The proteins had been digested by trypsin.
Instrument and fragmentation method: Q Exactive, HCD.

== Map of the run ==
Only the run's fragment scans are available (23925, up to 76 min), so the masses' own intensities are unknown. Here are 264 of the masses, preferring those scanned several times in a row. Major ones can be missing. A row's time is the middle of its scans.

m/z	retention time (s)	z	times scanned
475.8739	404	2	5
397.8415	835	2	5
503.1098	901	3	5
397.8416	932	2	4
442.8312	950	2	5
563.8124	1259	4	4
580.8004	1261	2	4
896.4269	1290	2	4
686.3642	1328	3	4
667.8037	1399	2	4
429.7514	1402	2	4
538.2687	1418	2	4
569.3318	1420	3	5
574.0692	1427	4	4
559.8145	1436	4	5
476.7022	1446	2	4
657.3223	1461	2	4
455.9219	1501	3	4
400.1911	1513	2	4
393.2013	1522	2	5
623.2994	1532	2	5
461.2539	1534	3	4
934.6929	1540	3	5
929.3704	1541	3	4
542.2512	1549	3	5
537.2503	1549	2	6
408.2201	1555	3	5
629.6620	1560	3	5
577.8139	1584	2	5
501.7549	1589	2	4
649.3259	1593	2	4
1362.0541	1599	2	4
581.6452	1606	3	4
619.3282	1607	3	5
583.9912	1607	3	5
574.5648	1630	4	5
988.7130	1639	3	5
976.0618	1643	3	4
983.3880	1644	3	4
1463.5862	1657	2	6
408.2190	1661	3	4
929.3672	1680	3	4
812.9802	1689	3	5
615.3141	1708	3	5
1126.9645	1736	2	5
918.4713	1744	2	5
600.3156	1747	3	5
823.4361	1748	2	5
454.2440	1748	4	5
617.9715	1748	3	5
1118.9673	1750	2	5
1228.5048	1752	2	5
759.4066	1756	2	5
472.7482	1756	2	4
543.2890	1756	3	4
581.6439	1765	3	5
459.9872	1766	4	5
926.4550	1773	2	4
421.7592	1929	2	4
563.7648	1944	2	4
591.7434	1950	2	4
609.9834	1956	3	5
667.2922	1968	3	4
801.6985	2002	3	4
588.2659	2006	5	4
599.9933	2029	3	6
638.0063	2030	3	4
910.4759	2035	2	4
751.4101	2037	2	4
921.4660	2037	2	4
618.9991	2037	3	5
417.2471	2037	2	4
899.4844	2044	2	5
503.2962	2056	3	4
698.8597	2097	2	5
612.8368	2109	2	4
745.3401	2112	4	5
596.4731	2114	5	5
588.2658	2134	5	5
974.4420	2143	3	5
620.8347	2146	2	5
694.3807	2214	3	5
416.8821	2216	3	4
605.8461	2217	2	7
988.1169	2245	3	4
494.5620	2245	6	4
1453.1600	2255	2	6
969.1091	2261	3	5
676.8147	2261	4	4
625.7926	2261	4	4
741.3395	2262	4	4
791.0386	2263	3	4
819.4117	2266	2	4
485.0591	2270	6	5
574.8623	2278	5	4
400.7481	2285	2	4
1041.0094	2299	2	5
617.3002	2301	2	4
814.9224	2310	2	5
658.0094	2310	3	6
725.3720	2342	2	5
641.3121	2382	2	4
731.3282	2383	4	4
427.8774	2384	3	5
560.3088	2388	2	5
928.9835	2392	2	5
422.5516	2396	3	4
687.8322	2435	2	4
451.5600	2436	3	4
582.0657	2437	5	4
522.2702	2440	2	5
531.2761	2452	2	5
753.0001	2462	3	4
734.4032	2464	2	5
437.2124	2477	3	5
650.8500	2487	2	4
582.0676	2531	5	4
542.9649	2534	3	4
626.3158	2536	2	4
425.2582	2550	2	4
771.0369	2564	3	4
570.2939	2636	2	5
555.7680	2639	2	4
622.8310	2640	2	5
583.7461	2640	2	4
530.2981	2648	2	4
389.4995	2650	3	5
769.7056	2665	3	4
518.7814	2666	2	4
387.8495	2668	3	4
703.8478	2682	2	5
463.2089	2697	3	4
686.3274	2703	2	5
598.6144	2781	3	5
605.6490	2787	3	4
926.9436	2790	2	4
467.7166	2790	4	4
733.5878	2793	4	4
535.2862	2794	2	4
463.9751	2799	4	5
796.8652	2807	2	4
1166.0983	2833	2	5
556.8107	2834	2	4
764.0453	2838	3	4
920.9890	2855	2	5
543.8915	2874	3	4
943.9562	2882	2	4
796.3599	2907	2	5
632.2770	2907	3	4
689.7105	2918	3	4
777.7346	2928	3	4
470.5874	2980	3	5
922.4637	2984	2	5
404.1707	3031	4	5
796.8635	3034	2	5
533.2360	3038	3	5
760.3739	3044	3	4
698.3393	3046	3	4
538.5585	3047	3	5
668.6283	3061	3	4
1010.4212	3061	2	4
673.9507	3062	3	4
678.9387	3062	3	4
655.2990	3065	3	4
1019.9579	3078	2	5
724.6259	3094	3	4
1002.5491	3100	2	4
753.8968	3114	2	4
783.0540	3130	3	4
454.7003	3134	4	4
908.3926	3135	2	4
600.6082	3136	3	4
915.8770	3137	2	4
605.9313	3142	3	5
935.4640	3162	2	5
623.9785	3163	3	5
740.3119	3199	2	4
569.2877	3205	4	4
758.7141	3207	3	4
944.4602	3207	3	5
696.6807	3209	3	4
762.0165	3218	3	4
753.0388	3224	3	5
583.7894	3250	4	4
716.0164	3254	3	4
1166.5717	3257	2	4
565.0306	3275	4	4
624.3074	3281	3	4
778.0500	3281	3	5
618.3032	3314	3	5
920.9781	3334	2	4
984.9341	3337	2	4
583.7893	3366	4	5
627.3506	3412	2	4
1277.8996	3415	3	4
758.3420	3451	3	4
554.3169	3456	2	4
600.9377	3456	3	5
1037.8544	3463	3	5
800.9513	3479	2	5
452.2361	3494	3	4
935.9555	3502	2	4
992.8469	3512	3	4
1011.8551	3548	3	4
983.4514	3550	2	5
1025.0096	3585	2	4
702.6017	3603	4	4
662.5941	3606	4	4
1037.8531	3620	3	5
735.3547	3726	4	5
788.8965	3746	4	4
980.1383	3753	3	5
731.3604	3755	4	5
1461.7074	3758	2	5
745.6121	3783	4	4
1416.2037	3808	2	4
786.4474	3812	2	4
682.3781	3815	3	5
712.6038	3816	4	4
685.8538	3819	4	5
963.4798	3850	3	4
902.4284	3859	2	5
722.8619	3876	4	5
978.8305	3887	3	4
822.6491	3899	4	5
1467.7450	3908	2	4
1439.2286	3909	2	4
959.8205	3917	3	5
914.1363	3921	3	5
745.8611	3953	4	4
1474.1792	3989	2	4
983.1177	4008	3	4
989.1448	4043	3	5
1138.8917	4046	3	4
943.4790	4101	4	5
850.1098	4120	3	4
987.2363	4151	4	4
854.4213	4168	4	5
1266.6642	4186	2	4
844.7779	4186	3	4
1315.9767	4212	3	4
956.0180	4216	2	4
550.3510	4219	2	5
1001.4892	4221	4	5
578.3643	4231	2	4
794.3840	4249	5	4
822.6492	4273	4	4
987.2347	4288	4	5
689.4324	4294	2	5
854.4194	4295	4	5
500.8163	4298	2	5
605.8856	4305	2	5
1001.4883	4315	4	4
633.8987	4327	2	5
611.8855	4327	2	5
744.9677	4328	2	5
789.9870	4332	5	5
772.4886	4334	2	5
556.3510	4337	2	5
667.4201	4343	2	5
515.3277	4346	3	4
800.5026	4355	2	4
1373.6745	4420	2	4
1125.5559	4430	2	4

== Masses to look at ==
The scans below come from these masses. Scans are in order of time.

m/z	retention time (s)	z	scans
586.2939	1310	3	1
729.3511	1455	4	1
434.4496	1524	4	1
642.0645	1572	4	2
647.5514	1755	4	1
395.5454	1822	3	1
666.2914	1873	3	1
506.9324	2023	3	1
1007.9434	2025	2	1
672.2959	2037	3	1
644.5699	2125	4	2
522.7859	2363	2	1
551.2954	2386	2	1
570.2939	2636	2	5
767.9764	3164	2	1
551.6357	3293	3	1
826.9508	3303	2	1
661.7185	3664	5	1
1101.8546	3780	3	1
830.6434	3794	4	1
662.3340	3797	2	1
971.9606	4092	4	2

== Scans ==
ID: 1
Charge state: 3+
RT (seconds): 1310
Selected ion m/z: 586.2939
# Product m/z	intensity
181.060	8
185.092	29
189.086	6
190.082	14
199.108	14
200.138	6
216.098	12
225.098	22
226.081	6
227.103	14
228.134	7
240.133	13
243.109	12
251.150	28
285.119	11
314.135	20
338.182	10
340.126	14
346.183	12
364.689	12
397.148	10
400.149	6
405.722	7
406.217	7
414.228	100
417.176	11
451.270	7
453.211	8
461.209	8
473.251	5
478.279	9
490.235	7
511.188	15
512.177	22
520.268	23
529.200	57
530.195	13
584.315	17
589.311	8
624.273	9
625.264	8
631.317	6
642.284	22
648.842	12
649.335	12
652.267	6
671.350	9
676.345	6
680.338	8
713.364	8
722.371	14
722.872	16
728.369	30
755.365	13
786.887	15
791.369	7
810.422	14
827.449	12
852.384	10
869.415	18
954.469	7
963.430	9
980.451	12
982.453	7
Assignment: [+26.0157]-SAEFEKPDPTRNPSR (80%)
Assignments: 414.228 y7(2+), 185.092 b2, 520.268 y9(2+), 314.135 b3, 584.315 y10(2+), 722.872 y12(2+) iso1, 786.887 y13(2+), 722.371 y12(2+), 810.422 y7-NH3, 827.449 y7, 648.842 y11(2+), 713.364 y6-NH3, 473.251 y4

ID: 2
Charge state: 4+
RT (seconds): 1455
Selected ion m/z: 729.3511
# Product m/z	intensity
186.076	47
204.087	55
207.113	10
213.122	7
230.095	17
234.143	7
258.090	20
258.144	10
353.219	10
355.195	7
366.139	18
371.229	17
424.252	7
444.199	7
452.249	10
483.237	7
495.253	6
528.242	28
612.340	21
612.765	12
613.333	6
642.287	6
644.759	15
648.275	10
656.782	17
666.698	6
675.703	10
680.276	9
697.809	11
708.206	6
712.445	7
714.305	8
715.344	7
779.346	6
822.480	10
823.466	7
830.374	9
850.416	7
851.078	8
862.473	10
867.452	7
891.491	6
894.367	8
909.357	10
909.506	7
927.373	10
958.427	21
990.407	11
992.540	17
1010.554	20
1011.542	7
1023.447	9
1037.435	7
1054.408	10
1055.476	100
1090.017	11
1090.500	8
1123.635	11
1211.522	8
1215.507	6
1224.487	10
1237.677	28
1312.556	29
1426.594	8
Assignment: KLEPSGPISTINPC[+57.0215]PPC[+57.0215]KEC[+57.0215]HK plus O-linked sugar of composition HexNAc1Hex1 (+365.132 Da), site not determined (90%)
Assignments: 1055.476 y8, 204.087 oxonium HexNAc, 186.076 oxonium HexNAc-H2O, 1312.556 y10, 528.242 y8(2+), 1237.677 b12, 958.427 y7, 612.340 b6, 1010.554 b10, 258.090 int. PC[+57.0215], 366.139 oxonium HexHexNAc, 371.229 b3, 230.095 int. PC[+57.0215]-CO, 656.782 y10(2+), 992.540 b10-H2O, 1123.635 b11, 1090.017 y19(2+), 648.275 y10-NH3(2+), 822.480 b8, 353.219 b3-H2O, 258.144 int. KE, 452.249 int. PSGPI, 1426.594 y11, 483.237 int. PPC[+57.0215]K, 909.506 b9, 355.195 b7(2+), 850.416 Y0(3+), 444.199 y3, 1215.507 y9, 891.491 b9-H2O

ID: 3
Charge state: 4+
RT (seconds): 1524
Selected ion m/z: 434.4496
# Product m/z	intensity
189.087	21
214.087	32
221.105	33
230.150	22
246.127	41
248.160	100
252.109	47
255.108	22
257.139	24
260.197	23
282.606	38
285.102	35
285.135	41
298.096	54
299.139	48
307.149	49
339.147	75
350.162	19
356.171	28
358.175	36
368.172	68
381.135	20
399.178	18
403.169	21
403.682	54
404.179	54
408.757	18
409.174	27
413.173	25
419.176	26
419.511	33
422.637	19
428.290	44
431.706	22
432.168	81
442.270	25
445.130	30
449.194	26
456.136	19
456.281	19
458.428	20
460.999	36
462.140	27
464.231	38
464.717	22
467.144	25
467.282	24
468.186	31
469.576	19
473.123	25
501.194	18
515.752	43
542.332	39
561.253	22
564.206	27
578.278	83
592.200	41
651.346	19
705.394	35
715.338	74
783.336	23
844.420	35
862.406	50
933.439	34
Assignment: FM[+15.9949]HC[+57.0215]LPAFHNSETK (98%)
Assignments: 248.160 y2, 578.278 y5, 432.168 b3, 715.338 y6, 368.172 b3-CH4SO, 404.179 a3, 862.406 y7, 515.752 y9(2+), 592.200 b4, 464.231 y4, 358.175 y6(2+), 933.439 y8, 468.186 int. HNSE, 445.130 int. M[+15.9949]HC[+57.0215], 356.171 int. AFH, 564.206 a4, 431.706 y7(2+), 561.253 y5-NH3, 230.150 y2-H2O, 399.178 int. FHN

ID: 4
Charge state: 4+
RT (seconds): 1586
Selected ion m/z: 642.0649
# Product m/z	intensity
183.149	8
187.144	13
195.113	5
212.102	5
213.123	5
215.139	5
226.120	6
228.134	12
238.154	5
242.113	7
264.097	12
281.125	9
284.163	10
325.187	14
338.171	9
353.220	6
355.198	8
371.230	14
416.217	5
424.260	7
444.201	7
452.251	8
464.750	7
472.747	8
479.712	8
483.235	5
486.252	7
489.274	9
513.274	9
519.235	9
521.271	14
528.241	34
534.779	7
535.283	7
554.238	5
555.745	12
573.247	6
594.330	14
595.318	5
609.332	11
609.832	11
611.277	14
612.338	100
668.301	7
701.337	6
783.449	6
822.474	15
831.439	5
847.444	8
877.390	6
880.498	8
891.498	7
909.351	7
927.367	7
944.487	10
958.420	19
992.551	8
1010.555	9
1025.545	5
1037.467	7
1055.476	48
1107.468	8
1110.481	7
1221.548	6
Assignment: KLEPSGPISTINP[+15.9949]C[+57.0215]PPC[+57.0215]KEC[+57.0215]HK (40%)
Assignments: 612.338 b6, 1055.476 y8, 528.241 y8(2+), 958.420 y7, 822.474 b8, 371.230 b3, 594.330 b6-H2O, 187.144 int. TI-CO, 228.134 int. IN, 1010.555 b10, 519.235 y12(3+), 452.251 int. PSGPI, 992.551 b10-H2O, 479.712 y7(2+), 355.198 b7(2+), 242.113 int. PSG, 891.498 b9-H2O, 1037.467 y8-H2O, 444.201 y3, 573.247 y4, 701.337 y5, 353.220 b3-H2O, 195.113 int. PP, 416.217 int. STIN, 595.318 b6-NH3, 215.139 int. TI

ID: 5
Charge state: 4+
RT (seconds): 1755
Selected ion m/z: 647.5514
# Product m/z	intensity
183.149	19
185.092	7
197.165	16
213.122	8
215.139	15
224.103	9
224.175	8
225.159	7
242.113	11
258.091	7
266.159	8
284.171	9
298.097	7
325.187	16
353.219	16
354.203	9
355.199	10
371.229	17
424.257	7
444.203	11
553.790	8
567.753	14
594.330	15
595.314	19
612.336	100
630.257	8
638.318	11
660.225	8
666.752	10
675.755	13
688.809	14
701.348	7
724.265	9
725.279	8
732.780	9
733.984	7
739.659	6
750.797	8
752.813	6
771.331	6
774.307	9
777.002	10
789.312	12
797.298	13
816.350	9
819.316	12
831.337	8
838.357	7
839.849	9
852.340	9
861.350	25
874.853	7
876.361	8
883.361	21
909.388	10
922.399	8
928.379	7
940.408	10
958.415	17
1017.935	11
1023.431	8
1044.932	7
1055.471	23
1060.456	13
Assignment: no confident match

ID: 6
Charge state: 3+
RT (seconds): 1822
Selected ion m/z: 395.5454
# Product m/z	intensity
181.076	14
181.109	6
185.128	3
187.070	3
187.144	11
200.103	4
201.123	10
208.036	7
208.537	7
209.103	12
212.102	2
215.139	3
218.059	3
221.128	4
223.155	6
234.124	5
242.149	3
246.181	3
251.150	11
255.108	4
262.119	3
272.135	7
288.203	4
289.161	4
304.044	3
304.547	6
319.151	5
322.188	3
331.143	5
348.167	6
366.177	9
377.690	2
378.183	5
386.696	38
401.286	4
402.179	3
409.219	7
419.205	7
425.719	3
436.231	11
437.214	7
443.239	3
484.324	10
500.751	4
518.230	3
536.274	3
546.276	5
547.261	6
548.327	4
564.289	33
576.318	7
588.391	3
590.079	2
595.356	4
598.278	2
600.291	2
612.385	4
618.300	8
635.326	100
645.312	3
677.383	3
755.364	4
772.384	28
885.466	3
Assignment: LADLHAQFNR (99%)
Assignments: 635.326 y5, 386.696 y6(2+), 564.289 y4, 772.384 y6, 209.103 int. HA, 436.231 y3, 251.150 int. LH, 366.177 int. DLH, 618.300 y5-NH3, 272.135 y2-NH3, 437.214 int. ADLH, 419.205 y3-NH3, 181.109 int. HA-CO, 547.261 y4-NH3, 223.155 int. LH-CO, 378.183 y6-NH3(2+), 234.124 int. FN-CO, 546.276 y4-H2O, 200.103 int. AQ, 755.364 y6-NH3, 289.161 y2, 500.751 y8(2+), 536.274 y9(2+), 443.239 y7(2+), 185.128 b2, 322.188 int. LHA, 262.119 int. FN, 187.070 int. AD, 885.466 y7

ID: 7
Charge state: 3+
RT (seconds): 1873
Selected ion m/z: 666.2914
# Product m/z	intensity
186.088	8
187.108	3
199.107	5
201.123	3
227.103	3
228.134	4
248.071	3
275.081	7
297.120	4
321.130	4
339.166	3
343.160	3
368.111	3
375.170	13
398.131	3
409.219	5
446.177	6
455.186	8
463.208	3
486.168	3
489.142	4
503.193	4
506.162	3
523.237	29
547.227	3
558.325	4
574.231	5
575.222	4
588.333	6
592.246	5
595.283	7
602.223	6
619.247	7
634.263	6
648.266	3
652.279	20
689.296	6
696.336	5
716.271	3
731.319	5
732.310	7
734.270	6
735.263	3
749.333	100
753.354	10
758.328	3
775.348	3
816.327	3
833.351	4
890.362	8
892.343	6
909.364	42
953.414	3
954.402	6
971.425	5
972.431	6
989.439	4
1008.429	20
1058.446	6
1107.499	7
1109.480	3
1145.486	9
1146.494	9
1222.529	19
Assignment: GVSGSC[+57.0215]NIDVVC[+57.0215]PEGN[-17.0265]GHR (35%)
Assignments: 749.333 y7, 909.364 y8, 523.237 y5, 1008.429 y9, 652.279 y6, 1222.529 y11, 375.170 y7(2+), 890.362 b9, 455.186 y8(2+), 732.310 y7-NH3, 1107.499 y10, 275.081 int. C[+57.0215]N, 892.343 y8-NH3, 446.177 y8-H2O(2+), 972.431 b10-H2O iso1, 634.263 y6-H2O, 971.425 b10-H2O, 199.107 int. PE-CO, 731.319 y7-H2O, 989.439 b10, 575.222 int. PEGN[-17.0265]GH, 228.134 int. NI, 503.193 int. C[+57.0215]NID, 227.103 int. PE, 343.160 int. NID, 775.348 b8, 248.071 int. SC[+57.0215], 187.108 int. VS

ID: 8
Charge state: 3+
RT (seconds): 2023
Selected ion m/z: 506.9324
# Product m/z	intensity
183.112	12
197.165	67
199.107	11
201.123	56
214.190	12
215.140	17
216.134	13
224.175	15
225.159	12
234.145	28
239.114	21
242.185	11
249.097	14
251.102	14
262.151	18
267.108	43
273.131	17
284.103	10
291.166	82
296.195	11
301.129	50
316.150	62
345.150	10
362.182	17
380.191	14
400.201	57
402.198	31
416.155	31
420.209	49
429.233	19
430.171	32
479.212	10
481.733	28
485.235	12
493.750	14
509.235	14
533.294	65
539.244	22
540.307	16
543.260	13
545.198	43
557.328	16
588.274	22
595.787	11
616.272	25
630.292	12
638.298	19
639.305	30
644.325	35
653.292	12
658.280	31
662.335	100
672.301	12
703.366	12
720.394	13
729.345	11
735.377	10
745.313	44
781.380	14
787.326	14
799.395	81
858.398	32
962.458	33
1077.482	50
Assignment: KISLDYHEIEGSK (99%)
Assignments: 662.335 y6, 291.166 y3, 799.395 y7, 533.294 y5, 316.150 int. SLD, 400.201 y7(2+), 201.123 int. IS, 301.129 int. YH, 1077.482 y9, 420.209 y4, 267.108 int. HE, 545.198 int. DYHE, 644.325 y6-H2O, 962.458 y8, 430.171 int. YHE, 416.155 int. DYH, 402.198 y4-H2O, 639.305 y11(2+), 481.733 y8(2+), 234.145 y2, 539.244 y9(2+), 239.114 int. HE-CO, 429.233 b7(2+), 362.182 int. HEI-H2O, 540.307 b5-NH3, 557.328 b5, 224.175 b2-H2O, 380.191 int. HEI, 493.750 b8(2+), 509.235 int. HEIE, 781.380 y7-H2O, 249.097 int. HE-H2O, 543.260 int. YHEI, 216.134 y2-H2O, 720.394 b6, 225.159 b2-NH3, 703.366 b6-NH3, 485.235 b8-NH3(2+), 214.190 a2, 630.292 y11-H2O(2+), 183.112 int. IS-H2O, 242.185 b2, 595.787 y10(2+), 479.212 int. SLDY

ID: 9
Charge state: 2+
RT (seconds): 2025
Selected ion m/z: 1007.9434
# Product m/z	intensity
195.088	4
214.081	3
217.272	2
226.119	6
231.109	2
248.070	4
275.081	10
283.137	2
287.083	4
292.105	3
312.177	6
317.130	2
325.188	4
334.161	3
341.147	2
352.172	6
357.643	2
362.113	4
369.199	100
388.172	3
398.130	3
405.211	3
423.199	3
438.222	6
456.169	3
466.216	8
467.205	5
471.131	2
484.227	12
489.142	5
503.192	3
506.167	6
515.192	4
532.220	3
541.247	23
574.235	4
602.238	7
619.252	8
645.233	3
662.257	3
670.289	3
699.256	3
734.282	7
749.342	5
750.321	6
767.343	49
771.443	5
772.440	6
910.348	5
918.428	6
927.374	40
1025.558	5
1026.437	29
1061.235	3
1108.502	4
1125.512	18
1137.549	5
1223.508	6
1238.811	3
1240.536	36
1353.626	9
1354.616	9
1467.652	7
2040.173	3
Assignment: GVSGSC[+57.0215]NIDVVC[+57.0215]PEGN[+0.9840]GHR (99%)
Assignments: 369.199 y3, 767.343 y7, 927.374 y8, 1240.536 y11, 1026.437 y9, 541.247 y5, 1125.512 y10, 484.227 y4, 275.081 int. C[+57.0215]N, 1353.626 y12, 466.216 y4-H2O, 1467.652 y13, 750.321 y7-NH3, 1223.508 y11-NH3, 352.172 y3-NH3, 226.119 b3-H2O, 312.177 y2, 910.348 y8-NH3, 467.205 y4-NH3, 362.113 int. SC[+57.0215]N, 195.088 int. GH, 248.070 int. SC[+57.0215], 503.192 int. C[+57.0215]NID, 670.289 y6, 645.233 b7-NH3, 662.257 b7, 456.169 int. PEGN[+0.9840]G, 283.137 b4-H2O

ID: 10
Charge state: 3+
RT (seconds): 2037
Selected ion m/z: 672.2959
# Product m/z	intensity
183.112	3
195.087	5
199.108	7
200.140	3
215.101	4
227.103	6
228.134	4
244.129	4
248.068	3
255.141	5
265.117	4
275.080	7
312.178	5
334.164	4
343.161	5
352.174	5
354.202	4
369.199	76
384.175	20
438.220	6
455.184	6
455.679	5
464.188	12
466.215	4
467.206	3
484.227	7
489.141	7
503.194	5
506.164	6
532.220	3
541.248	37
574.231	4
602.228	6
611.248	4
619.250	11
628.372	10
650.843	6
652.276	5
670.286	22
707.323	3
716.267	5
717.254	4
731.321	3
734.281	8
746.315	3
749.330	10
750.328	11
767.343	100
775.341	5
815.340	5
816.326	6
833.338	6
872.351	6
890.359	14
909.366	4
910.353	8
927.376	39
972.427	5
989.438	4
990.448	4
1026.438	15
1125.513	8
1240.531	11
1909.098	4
Same neutral mass as scan 9, in a different charge state and at about the same time. The peaks in common include that scan's y4, y5, y6, y7, y8, y9, y10 and y11.
Assignment: GVSGSC[+57.0215]NIDVVC[+57.0215]PEGN[+0.9840]GHR (98%)
Assignments: 767.343 y7, 369.199 y3, 927.376 y8, 541.248 y5, 670.286 y6, 384.175 y7(2+), 1026.438 y9, 890.359 b9, 464.188 y8(2+), 1240.531 y11, 749.330 y7-H2O, 1125.513 y10, 910.353 y8-NH3, 275.080 int. C[+57.0215]N, 484.227 y4, 199.108 int. PE-CO, 455.184 y8-H2O(2+), 227.103 int. PE, 872.351 b9-H2O, 312.178 y2, 503.194 int. C[+57.0215]NID, 195.087 int. GH, 352.174 y3-NH3, 775.341 b8, 343.161 int. NID, 455.679 y8-NH3(2+), 652.276 y6-H2O, 228.134 int. NI, 244.129 b3, 990.448 b10 iso1, 989.438 b10, 909.366 y8-H2O, 215.101 int. DV, 466.215 y4-H2O, 467.206 y4-NH3, 200.140 int. NI-CO, 248.068 int. SC[+57.0215]

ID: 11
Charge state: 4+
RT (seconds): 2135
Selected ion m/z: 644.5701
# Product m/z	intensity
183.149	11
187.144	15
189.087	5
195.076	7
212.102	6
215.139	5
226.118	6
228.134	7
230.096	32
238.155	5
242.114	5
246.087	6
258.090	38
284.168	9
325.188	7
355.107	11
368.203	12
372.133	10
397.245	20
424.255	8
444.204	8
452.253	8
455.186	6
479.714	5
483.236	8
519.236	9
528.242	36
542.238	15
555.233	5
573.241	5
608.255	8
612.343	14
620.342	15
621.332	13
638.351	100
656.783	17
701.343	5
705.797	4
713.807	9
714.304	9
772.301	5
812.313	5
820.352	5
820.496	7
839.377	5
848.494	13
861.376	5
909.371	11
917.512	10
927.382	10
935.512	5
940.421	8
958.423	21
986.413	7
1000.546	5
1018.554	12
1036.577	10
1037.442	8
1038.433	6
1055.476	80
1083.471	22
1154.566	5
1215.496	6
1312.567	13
Assignment: [+26.0157]-KLEPSGPISTINPC[+57.0215]PPC[+57.0215]KEC[+57.0215]HK (85%)
Assignments: 638.351 b6, 1055.476 y8, 258.090 int. PC[+57.0215], 528.242 y8(2+), 230.096 int. PC[+57.0215]-CO, 958.423 y7, 397.245 b3, 656.783 y10(2+), 620.342 b6-H2O, 187.144 int. TI-CO, 848.494 b8, 1312.567 y10, 621.332 b6-NH3, 1018.554 b10-H2O, 368.203 b7(2+), 917.512 b9-H2O, 372.133 int. NPC[+57.0215], 1036.577 b10, 714.304 y11(2+) iso1, 284.168 y2, 519.236 y8-H2O(2+), 713.807 y11(2+), 483.236 int. PPC[+57.0215]K, 452.253 int. PSGPI, 608.255 y9(2+), 940.421 y7-H2O, 444.204 y3, 228.134 int. IN, 325.188 int. INP, 820.496 a8, 1038.433 y8-NH3, 212.102 int. NP, 1215.496 y9, 573.241 y4, 701.343 y5, 242.114 int. PSG, 555.233 y4-H2O, 861.376 y6, 812.313 int. PC[+57.0215]KEC[+57.0215]H, 935.512 b9, 189.087 int. ST, 479.714 y7(2+), 215.139 int. TI

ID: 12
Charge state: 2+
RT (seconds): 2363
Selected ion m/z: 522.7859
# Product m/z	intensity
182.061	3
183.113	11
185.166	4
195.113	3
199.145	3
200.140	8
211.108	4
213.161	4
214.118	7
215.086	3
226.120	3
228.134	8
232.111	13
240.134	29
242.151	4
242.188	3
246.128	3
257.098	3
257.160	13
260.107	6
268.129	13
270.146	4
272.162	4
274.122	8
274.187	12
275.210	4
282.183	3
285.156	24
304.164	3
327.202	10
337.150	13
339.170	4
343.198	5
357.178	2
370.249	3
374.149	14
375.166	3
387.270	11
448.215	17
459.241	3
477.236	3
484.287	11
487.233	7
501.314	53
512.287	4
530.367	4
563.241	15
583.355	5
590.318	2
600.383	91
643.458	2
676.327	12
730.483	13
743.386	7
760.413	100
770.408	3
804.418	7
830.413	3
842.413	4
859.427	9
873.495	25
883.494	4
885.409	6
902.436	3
Assignment: GNLC[+57.0215]VNLVR (99%)
Assignments: 760.413 y6, 600.383 y5, 501.314 y4, 873.495 y7, 285.156 b3, 374.149 int. C[+57.0215]VN, 257.160 a3, 232.111 int. C[+57.0215]V-CO, 268.129 b3-NH3, 274.187 y2, 387.270 y3, 484.287 y4-NH3, 327.202 int. VNL, 228.134 int. NL, 274.122 int. LC[+57.0215], 200.140 int. NL-CO, 743.386 y6-NH3, 487.233 int. NLC[+57.0215]V, 214.118 int. VN, 260.107 int. C[+57.0215]V, 583.355 y5-NH3, 213.161 int. LV, 185.166 int. LV-CO, 246.128 int. LC[+57.0215]-CO, 370.249 y3-NH3

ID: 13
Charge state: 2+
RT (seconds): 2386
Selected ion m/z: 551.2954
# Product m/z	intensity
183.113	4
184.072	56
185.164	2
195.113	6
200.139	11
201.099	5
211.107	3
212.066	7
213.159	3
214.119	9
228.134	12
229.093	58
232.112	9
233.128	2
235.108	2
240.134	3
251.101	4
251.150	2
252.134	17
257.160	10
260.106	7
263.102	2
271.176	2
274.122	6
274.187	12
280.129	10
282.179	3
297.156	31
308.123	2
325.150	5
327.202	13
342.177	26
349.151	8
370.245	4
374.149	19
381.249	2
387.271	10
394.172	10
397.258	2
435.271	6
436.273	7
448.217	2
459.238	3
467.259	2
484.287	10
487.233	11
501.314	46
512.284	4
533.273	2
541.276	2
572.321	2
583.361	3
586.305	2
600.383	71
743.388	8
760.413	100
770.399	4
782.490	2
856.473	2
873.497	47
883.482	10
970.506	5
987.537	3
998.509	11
Relative to scan 12, the neutral mass is about 57.02 Da heavier. Recurring here: scan 12's y2, y3, y4, y5, y6 and y7. Moved by the same mass: that scan's b3 to 342.177.
Assignment: [+57.0215]-GNLC[+57.0215]VNLVR (85%)
Assignments: 760.413 y6, 600.383 y5, 229.093 b2, 873.497 y7, 501.314 y4, 342.177 b3, 374.149 int. C[+57.0215]VN, 327.202 int. VNL, 228.134 int. NL, 274.187 y2, 487.233 int. NLC[+57.0215]V, 200.139 int. NL-CO, 387.271 y3, 484.287 y4-NH3, 257.160 y2-NH3, 214.119 int. VN, 232.112 int. C[+57.0215]V-CO, 743.388 y6-NH3, 212.066 b2-NH3, 260.106 int. C[+57.0215]V, 274.122 int. LC[+57.0215], 970.506 y8-NH3, 201.099 a2, 325.150 b3-NH3, 370.245 y3-NH3, 583.361 y5-NH3, 987.537 y8, 213.159 int. LV, 856.473 y7-NH3, 185.164 int. LV-CO

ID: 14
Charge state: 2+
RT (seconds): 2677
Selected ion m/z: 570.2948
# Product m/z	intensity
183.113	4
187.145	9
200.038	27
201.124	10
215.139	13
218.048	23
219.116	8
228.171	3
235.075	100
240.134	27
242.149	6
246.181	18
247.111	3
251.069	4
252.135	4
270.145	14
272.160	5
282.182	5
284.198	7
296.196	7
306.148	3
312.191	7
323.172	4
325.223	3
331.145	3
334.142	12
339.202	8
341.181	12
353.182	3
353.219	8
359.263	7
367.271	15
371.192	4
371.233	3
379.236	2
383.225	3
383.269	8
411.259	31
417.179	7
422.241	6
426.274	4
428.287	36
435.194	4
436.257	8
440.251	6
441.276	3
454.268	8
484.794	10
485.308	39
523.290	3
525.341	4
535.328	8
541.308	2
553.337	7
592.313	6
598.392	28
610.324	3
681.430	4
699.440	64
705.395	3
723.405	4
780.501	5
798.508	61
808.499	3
Assignment: no confident match

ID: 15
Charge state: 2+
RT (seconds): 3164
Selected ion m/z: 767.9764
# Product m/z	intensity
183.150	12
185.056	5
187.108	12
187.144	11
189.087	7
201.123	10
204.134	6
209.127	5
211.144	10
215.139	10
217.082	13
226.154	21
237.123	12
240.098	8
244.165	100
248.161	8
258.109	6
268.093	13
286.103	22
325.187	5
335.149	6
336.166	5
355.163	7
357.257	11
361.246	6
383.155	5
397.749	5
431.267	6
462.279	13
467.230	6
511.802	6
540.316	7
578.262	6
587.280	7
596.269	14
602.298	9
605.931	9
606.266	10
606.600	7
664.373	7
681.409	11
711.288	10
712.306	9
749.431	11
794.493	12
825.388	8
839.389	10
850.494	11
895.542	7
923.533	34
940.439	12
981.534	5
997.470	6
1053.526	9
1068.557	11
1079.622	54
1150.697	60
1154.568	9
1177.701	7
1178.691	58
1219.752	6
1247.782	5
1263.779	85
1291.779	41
Assignment: TVRPLNIEVGVLPK (90%)
Assignments: 244.165 y2, 1263.779 a12, 1150.697 a11, 1178.691 b11, 1079.622 b10, 1291.779 b12, 923.533 b8, 226.154 y2-H2O, 794.493 b7, 681.409 b6, 201.123 b2, 540.316 b10(2+), 664.373 b6-NH3, 895.542 a8, 511.802 b9(2+), 397.749 b7(2+), 325.187 int. PLN

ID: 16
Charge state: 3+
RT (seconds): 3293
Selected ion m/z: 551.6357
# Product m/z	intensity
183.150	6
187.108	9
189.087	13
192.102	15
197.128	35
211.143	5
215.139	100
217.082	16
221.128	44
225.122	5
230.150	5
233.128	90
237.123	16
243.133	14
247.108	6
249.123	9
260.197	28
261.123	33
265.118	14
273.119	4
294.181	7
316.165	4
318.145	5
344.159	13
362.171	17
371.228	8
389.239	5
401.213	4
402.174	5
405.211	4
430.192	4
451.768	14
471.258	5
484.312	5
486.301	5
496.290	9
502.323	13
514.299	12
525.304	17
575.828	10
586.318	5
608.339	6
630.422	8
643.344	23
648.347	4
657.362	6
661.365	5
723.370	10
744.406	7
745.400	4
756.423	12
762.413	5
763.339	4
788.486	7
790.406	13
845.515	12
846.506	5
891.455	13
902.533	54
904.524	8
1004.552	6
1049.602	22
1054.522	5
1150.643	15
Assignment: ELPYTFGGGTKLEIK (99%)
Assignments: 215.139 a2, 902.533 y9, 260.197 y2, 1049.602 y10, 362.171 int. PYT, 525.304 y10(2+), 1150.643 y11, 451.768 y9(2+), 243.133 b2, 502.323 y4, 344.159 int. PYT-H2O, 845.515 y8, 575.828 y11(2+), 371.228 y3-H2O, 630.422 y5, 788.486 y7, 657.362 y12(2+), 225.122 b2-H2O, 389.239 y3, 484.312 y4-H2O, 273.119 int. GGGT, 648.347 y12-H2O(2+)

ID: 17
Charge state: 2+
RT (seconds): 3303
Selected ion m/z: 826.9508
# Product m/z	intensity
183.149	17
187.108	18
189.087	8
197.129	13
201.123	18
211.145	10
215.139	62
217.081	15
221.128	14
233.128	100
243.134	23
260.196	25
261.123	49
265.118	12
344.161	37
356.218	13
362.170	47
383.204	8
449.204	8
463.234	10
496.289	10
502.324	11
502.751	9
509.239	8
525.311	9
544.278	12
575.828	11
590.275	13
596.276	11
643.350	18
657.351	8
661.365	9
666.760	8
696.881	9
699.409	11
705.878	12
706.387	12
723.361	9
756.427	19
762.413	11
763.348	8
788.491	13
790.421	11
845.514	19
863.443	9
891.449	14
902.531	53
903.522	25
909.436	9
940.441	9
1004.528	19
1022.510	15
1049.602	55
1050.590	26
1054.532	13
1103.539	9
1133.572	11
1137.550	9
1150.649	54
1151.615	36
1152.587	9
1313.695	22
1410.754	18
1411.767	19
The same neutral mass as scan 16, at another charge and at about the same time. Shared peaks include scan 16's y7, y8, y9, y10, y10(2+), y11, y11(2+) and y12(2+).
Assignment: ELPYTFGGGTKLEIK (99%)
Assignments: 215.139 a2, 1049.602 y10, 1150.649 y11, 902.531 y9, 362.170 int. PYT, 344.161 int. PYT-H2O, 260.196 y2, 243.134 b2, 1313.695 y12, 1411.767 y13 iso1, 845.514 y8, 1410.754 y13, 788.491 y7, 356.218 int. LEI, 705.878 y13(2+), 502.324 y4, 1133.572 b11-H2O, 762.413 y14(2+), 575.828 y11(2+), 525.311 y10(2+), 696.881 y13-H2O(2+), 657.351 y12(2+), 509.239 int. PYTF

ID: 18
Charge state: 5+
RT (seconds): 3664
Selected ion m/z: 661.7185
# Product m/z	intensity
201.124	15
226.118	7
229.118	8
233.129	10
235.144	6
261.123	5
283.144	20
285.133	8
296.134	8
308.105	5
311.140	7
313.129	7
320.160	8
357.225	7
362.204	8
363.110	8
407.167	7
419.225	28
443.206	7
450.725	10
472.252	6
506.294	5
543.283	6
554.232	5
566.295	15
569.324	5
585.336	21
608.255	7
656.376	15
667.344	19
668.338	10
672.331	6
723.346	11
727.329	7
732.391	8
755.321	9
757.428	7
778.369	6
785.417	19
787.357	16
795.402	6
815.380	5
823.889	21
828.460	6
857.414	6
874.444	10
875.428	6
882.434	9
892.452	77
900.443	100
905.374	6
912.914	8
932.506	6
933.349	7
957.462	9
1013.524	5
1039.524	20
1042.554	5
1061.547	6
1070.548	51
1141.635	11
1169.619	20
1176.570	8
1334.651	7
Assignment: ISRVEAEDLGVYYC[+57.0215]WQGTHFPQTFGGGTK picked at isotope +1 (98%)
Assignments: 900.443 b8, 892.452 y9, 1070.548 b10, 419.225 y5, 585.336 b5, 1169.619 b11, 1039.524 y10, 667.344 y7, 785.417 b7, 566.295 y6, 656.376 b6, 201.124 b2, 723.346 y14-NH3(2+), 450.725 b8(2+), 874.444 y9-H2O, 882.434 b8-H2O, 296.134 int. GTH, 320.160 int. GVY, 362.204 y4, 912.914 b15-NH3(2+), 229.118 int. VE, 1176.570 y11, 285.133 int. HF, 443.206 int. GTHF, 226.118 int. PQ, 357.225 b3, 1334.651 y13, 778.369 y8-NH3, 875.428 y9-NH3, 795.402 y8, 472.252 int. SRVE, 1013.524 b9, 1042.554 a10

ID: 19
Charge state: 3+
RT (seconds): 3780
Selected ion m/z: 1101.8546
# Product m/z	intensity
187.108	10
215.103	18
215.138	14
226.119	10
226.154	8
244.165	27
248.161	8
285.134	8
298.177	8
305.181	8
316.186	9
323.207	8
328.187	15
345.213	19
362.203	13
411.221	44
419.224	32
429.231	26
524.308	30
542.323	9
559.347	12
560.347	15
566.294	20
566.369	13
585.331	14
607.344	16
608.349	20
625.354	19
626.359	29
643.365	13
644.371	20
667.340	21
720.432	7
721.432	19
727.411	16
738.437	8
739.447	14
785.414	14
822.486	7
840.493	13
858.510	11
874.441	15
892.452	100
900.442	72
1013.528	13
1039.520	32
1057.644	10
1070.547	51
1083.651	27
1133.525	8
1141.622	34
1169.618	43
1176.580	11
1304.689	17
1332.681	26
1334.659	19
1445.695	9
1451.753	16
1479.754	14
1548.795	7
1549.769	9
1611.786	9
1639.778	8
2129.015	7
Assignment: ISRVEAEDLGVYYC[+57.0215]WQGTHFPQTFGGGTK (99%)
Assignments: 892.452 y9, 900.442 b8, 1070.547 b10, 1169.618 b11, 1141.622 a11, 1039.520 y10, 419.224 y5, 1332.681 b12, 667.340 y7, 566.294 y6, 1334.659 y13, 1304.689 a12, 874.441 y9-H2O, 785.414 b7, 585.331 b5, 1013.528 b9, 362.203 y4, 1176.580 y11, 226.119 int. PQ, 305.181 y3, 248.161 y2, 285.134 int. HF

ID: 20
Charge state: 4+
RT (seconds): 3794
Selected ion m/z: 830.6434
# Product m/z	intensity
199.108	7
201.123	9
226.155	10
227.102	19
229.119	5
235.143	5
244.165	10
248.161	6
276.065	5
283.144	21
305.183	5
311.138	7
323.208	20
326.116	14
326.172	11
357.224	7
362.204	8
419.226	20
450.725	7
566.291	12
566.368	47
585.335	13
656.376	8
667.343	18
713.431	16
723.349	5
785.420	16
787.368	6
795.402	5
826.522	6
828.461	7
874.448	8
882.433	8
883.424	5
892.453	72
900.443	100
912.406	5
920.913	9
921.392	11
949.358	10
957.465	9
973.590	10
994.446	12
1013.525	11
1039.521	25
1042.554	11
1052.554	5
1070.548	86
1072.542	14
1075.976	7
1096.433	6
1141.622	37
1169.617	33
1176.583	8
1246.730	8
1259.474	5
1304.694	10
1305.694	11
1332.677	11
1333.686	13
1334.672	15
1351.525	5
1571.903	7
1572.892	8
Compared with scan 19, the neutral mass is about 16.00 Da heavier. Recurring here: that scan's y3, y4, y5, y6, y7, y9, y10 and y11.
Assignment: ISRVEAEDLGVYYC[+57.0215]W[+15.9949]QGTHFPQTFGGGTK (70%)
Assignments: 900.443 b8, 1070.548 b10, 892.453 y9, 1141.622 a11, 1169.617 b11, 1039.521 y10, 419.226 y5, 667.343 y7, 785.420 b7, 585.335 b5, 1333.686 b12 iso1, 994.446 y17(2+), 566.291 y6, 1013.525 b9, 1332.677 b12, 1042.554 a10, 1305.694 a12 iso1, 1304.694 a12, 920.913 b15-NH3(2+), 201.123 b2, 1176.583 y11, 874.448 y9-H2O, 362.204 y4, 882.433 b8-H2O, 656.376 b6, 450.725 b8(2+), 1075.976 y18(2+), 357.224 b3, 248.161 y2, 912.406 y24(3+), 229.119 int. VE, 883.424 b8-NH3, 723.349 y14-NH3(2+), 795.402 y8, 305.183 y3

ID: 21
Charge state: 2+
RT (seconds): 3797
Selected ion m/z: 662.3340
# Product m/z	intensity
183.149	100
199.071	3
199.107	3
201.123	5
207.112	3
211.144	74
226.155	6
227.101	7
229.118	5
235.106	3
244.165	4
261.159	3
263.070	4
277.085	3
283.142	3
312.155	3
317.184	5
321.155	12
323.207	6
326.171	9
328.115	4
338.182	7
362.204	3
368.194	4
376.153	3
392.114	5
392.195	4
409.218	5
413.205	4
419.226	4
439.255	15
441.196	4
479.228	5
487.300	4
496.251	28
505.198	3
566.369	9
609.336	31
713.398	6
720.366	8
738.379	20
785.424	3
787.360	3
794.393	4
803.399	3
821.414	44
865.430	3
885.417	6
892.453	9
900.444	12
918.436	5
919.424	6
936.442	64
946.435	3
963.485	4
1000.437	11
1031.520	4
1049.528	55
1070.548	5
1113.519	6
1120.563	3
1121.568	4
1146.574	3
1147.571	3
Assignment: [+26.0157]-LALDM[+15.9949]EISAYR (90%)
Assignments: 183.149 a2, 211.144 b2, 936.442 y8-CH4SO, 1049.528 y9-CH4SO, 821.414 y7-CH4SO, 609.336 y5, 496.251 y4, 738.379 y6, 439.255 b4, 321.155 y2-NH3, 1000.437 y8, 720.366 y6-H2O, 338.182 y2, 885.417 y7, 1113.519 y9, 229.118 int. LD, 409.218 y3, 392.114 int. DM[+15.9949]E, 479.228 y4-NH3, 201.123 int. IS, 392.195 y3-NH3, 1121.568 y10-CH4SO iso1, 263.070 int. DM[+15.9949], 1120.563 y10-CH4SO, 277.085 int. M[+15.9949]E, 207.112 int. AY-CO, 376.153 int. LDM[+15.9949], 235.106 int. AY, 505.198 int. LDM[+15.9949]E

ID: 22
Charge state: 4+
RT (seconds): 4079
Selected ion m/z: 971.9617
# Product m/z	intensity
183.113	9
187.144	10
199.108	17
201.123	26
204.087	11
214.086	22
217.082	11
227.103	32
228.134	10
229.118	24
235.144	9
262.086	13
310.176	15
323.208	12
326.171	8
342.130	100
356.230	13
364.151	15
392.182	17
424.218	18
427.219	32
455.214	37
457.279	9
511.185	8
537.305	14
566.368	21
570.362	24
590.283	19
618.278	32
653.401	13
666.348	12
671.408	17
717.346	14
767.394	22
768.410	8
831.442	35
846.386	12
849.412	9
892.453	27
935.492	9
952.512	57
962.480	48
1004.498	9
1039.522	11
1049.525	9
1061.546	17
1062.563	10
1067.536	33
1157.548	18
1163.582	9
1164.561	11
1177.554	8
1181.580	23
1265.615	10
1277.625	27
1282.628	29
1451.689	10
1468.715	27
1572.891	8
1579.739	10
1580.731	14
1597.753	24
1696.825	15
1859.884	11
Assignment: KQVTLTC[+57.0215]MVTDFM[+15.9949]PEDIYVEWTNN[+0.9840]GKTELNYK (98%)
Assignments: 342.130 int. PED, 952.512 y8, 962.480 b8, 455.214 int. PEDI, 831.442 b7, 1067.536 y9, 618.278 int. PEDIY, 227.103 int. PE, 1282.628 y11, 1277.625 b11, 1468.715 y12, 201.123 int. VT, 1597.753 y13, 570.362 b5, 229.118 int. DI, 1181.580 y10, 767.394 y6, 1157.548 y19(2+), 424.218 y3, 199.108 int. PE-CO, 671.408 b6, 392.182 int. DIY, 1061.546 b9, 364.151 int. TDF, 310.176 y2, 1696.825 y14, 717.346 int. PEDIYV, 537.305 y4, 1580.731 y13-NH3, 262.086 int. TC[+57.0215], 653.401 b6-H2O, 356.230 b3, 666.348 y5, 1859.884 y15, 217.082 int. TD, 1164.561 y10-NH3, 1451.689 y12-NH3, 1265.615 y11-NH3, 1579.739 y13-H2O, 228.134 int. QV, 1049.525 y9-H2O, 457.279 b4, 183.113 int. VT-H2O, 1163.582 y10-H2O, 935.492 y8-NH3, 511.185 int. TDFM[+15.9949]

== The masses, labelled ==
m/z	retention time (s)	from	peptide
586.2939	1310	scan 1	[+26.0157]-SAEFEKPDPTRNPSR (uncertain)
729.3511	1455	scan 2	KLEPSGPISTINPC[+57.0215]PPC[+57.0215]KEC[+57.0215]HK with O-linked sugar of composition HexNAc1Hex1 (+365.132 Da); the site is not settled
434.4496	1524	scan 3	FM[+15.9949]HC[+57.0215]LPAFHNSETK
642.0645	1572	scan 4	KLEPSGPISTINP[+15.9949]C[+57.0215]PPC[+57.0215]KEC[+57.0215]HK (only a guess)
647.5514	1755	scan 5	not assigned
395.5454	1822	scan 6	LADLHAQFNR
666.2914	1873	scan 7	GVSGSC[+57.0215]NIDVVC[+57.0215]PEGN[-17.0265]GHR (only a guess)
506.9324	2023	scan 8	KISLDYHEIEGSK
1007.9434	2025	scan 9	GVSGSC[+57.0215]NIDVVC[+57.0215]PEGN[+0.9840]GHR
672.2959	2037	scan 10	GVSGSC[+57.0215]NIDVVC[+57.0215]PEGN[+0.9840]GHR
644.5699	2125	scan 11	[+26.0157]-KLEPSGPISTINPC[+57.0215]PPC[+57.0215]KEC[+57.0215]HK
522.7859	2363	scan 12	GNLC[+57.0215]VNLVR
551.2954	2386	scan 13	[+57.0215]-GNLC[+57.0215]VNLVR
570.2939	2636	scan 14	not assigned
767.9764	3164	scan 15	TVRPLNIEVGVLPK
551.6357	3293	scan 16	ELPYTFGGGTKLEIK
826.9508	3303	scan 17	ELPYTFGGGTKLEIK
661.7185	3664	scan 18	ISRVEAEDLGVYYC[+57.0215]WQGTHFPQTFGGGTK picked at isotope +1
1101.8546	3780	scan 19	ISRVEAEDLGVYYC[+57.0215]WQGTHFPQTFGGGTK
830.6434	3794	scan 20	ISRVEAEDLGVYYC[+57.0215]W[+15.9949]QGTHFPQTFGGGTK (uncertain)
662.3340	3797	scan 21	[+26.0157]-LALDM[+15.9949]EISAYR
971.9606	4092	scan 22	KQVTLTC[+57.0215]MVTDFM[+15.9949]PEDIYVEWTNN[+0.9840]GKTELNYK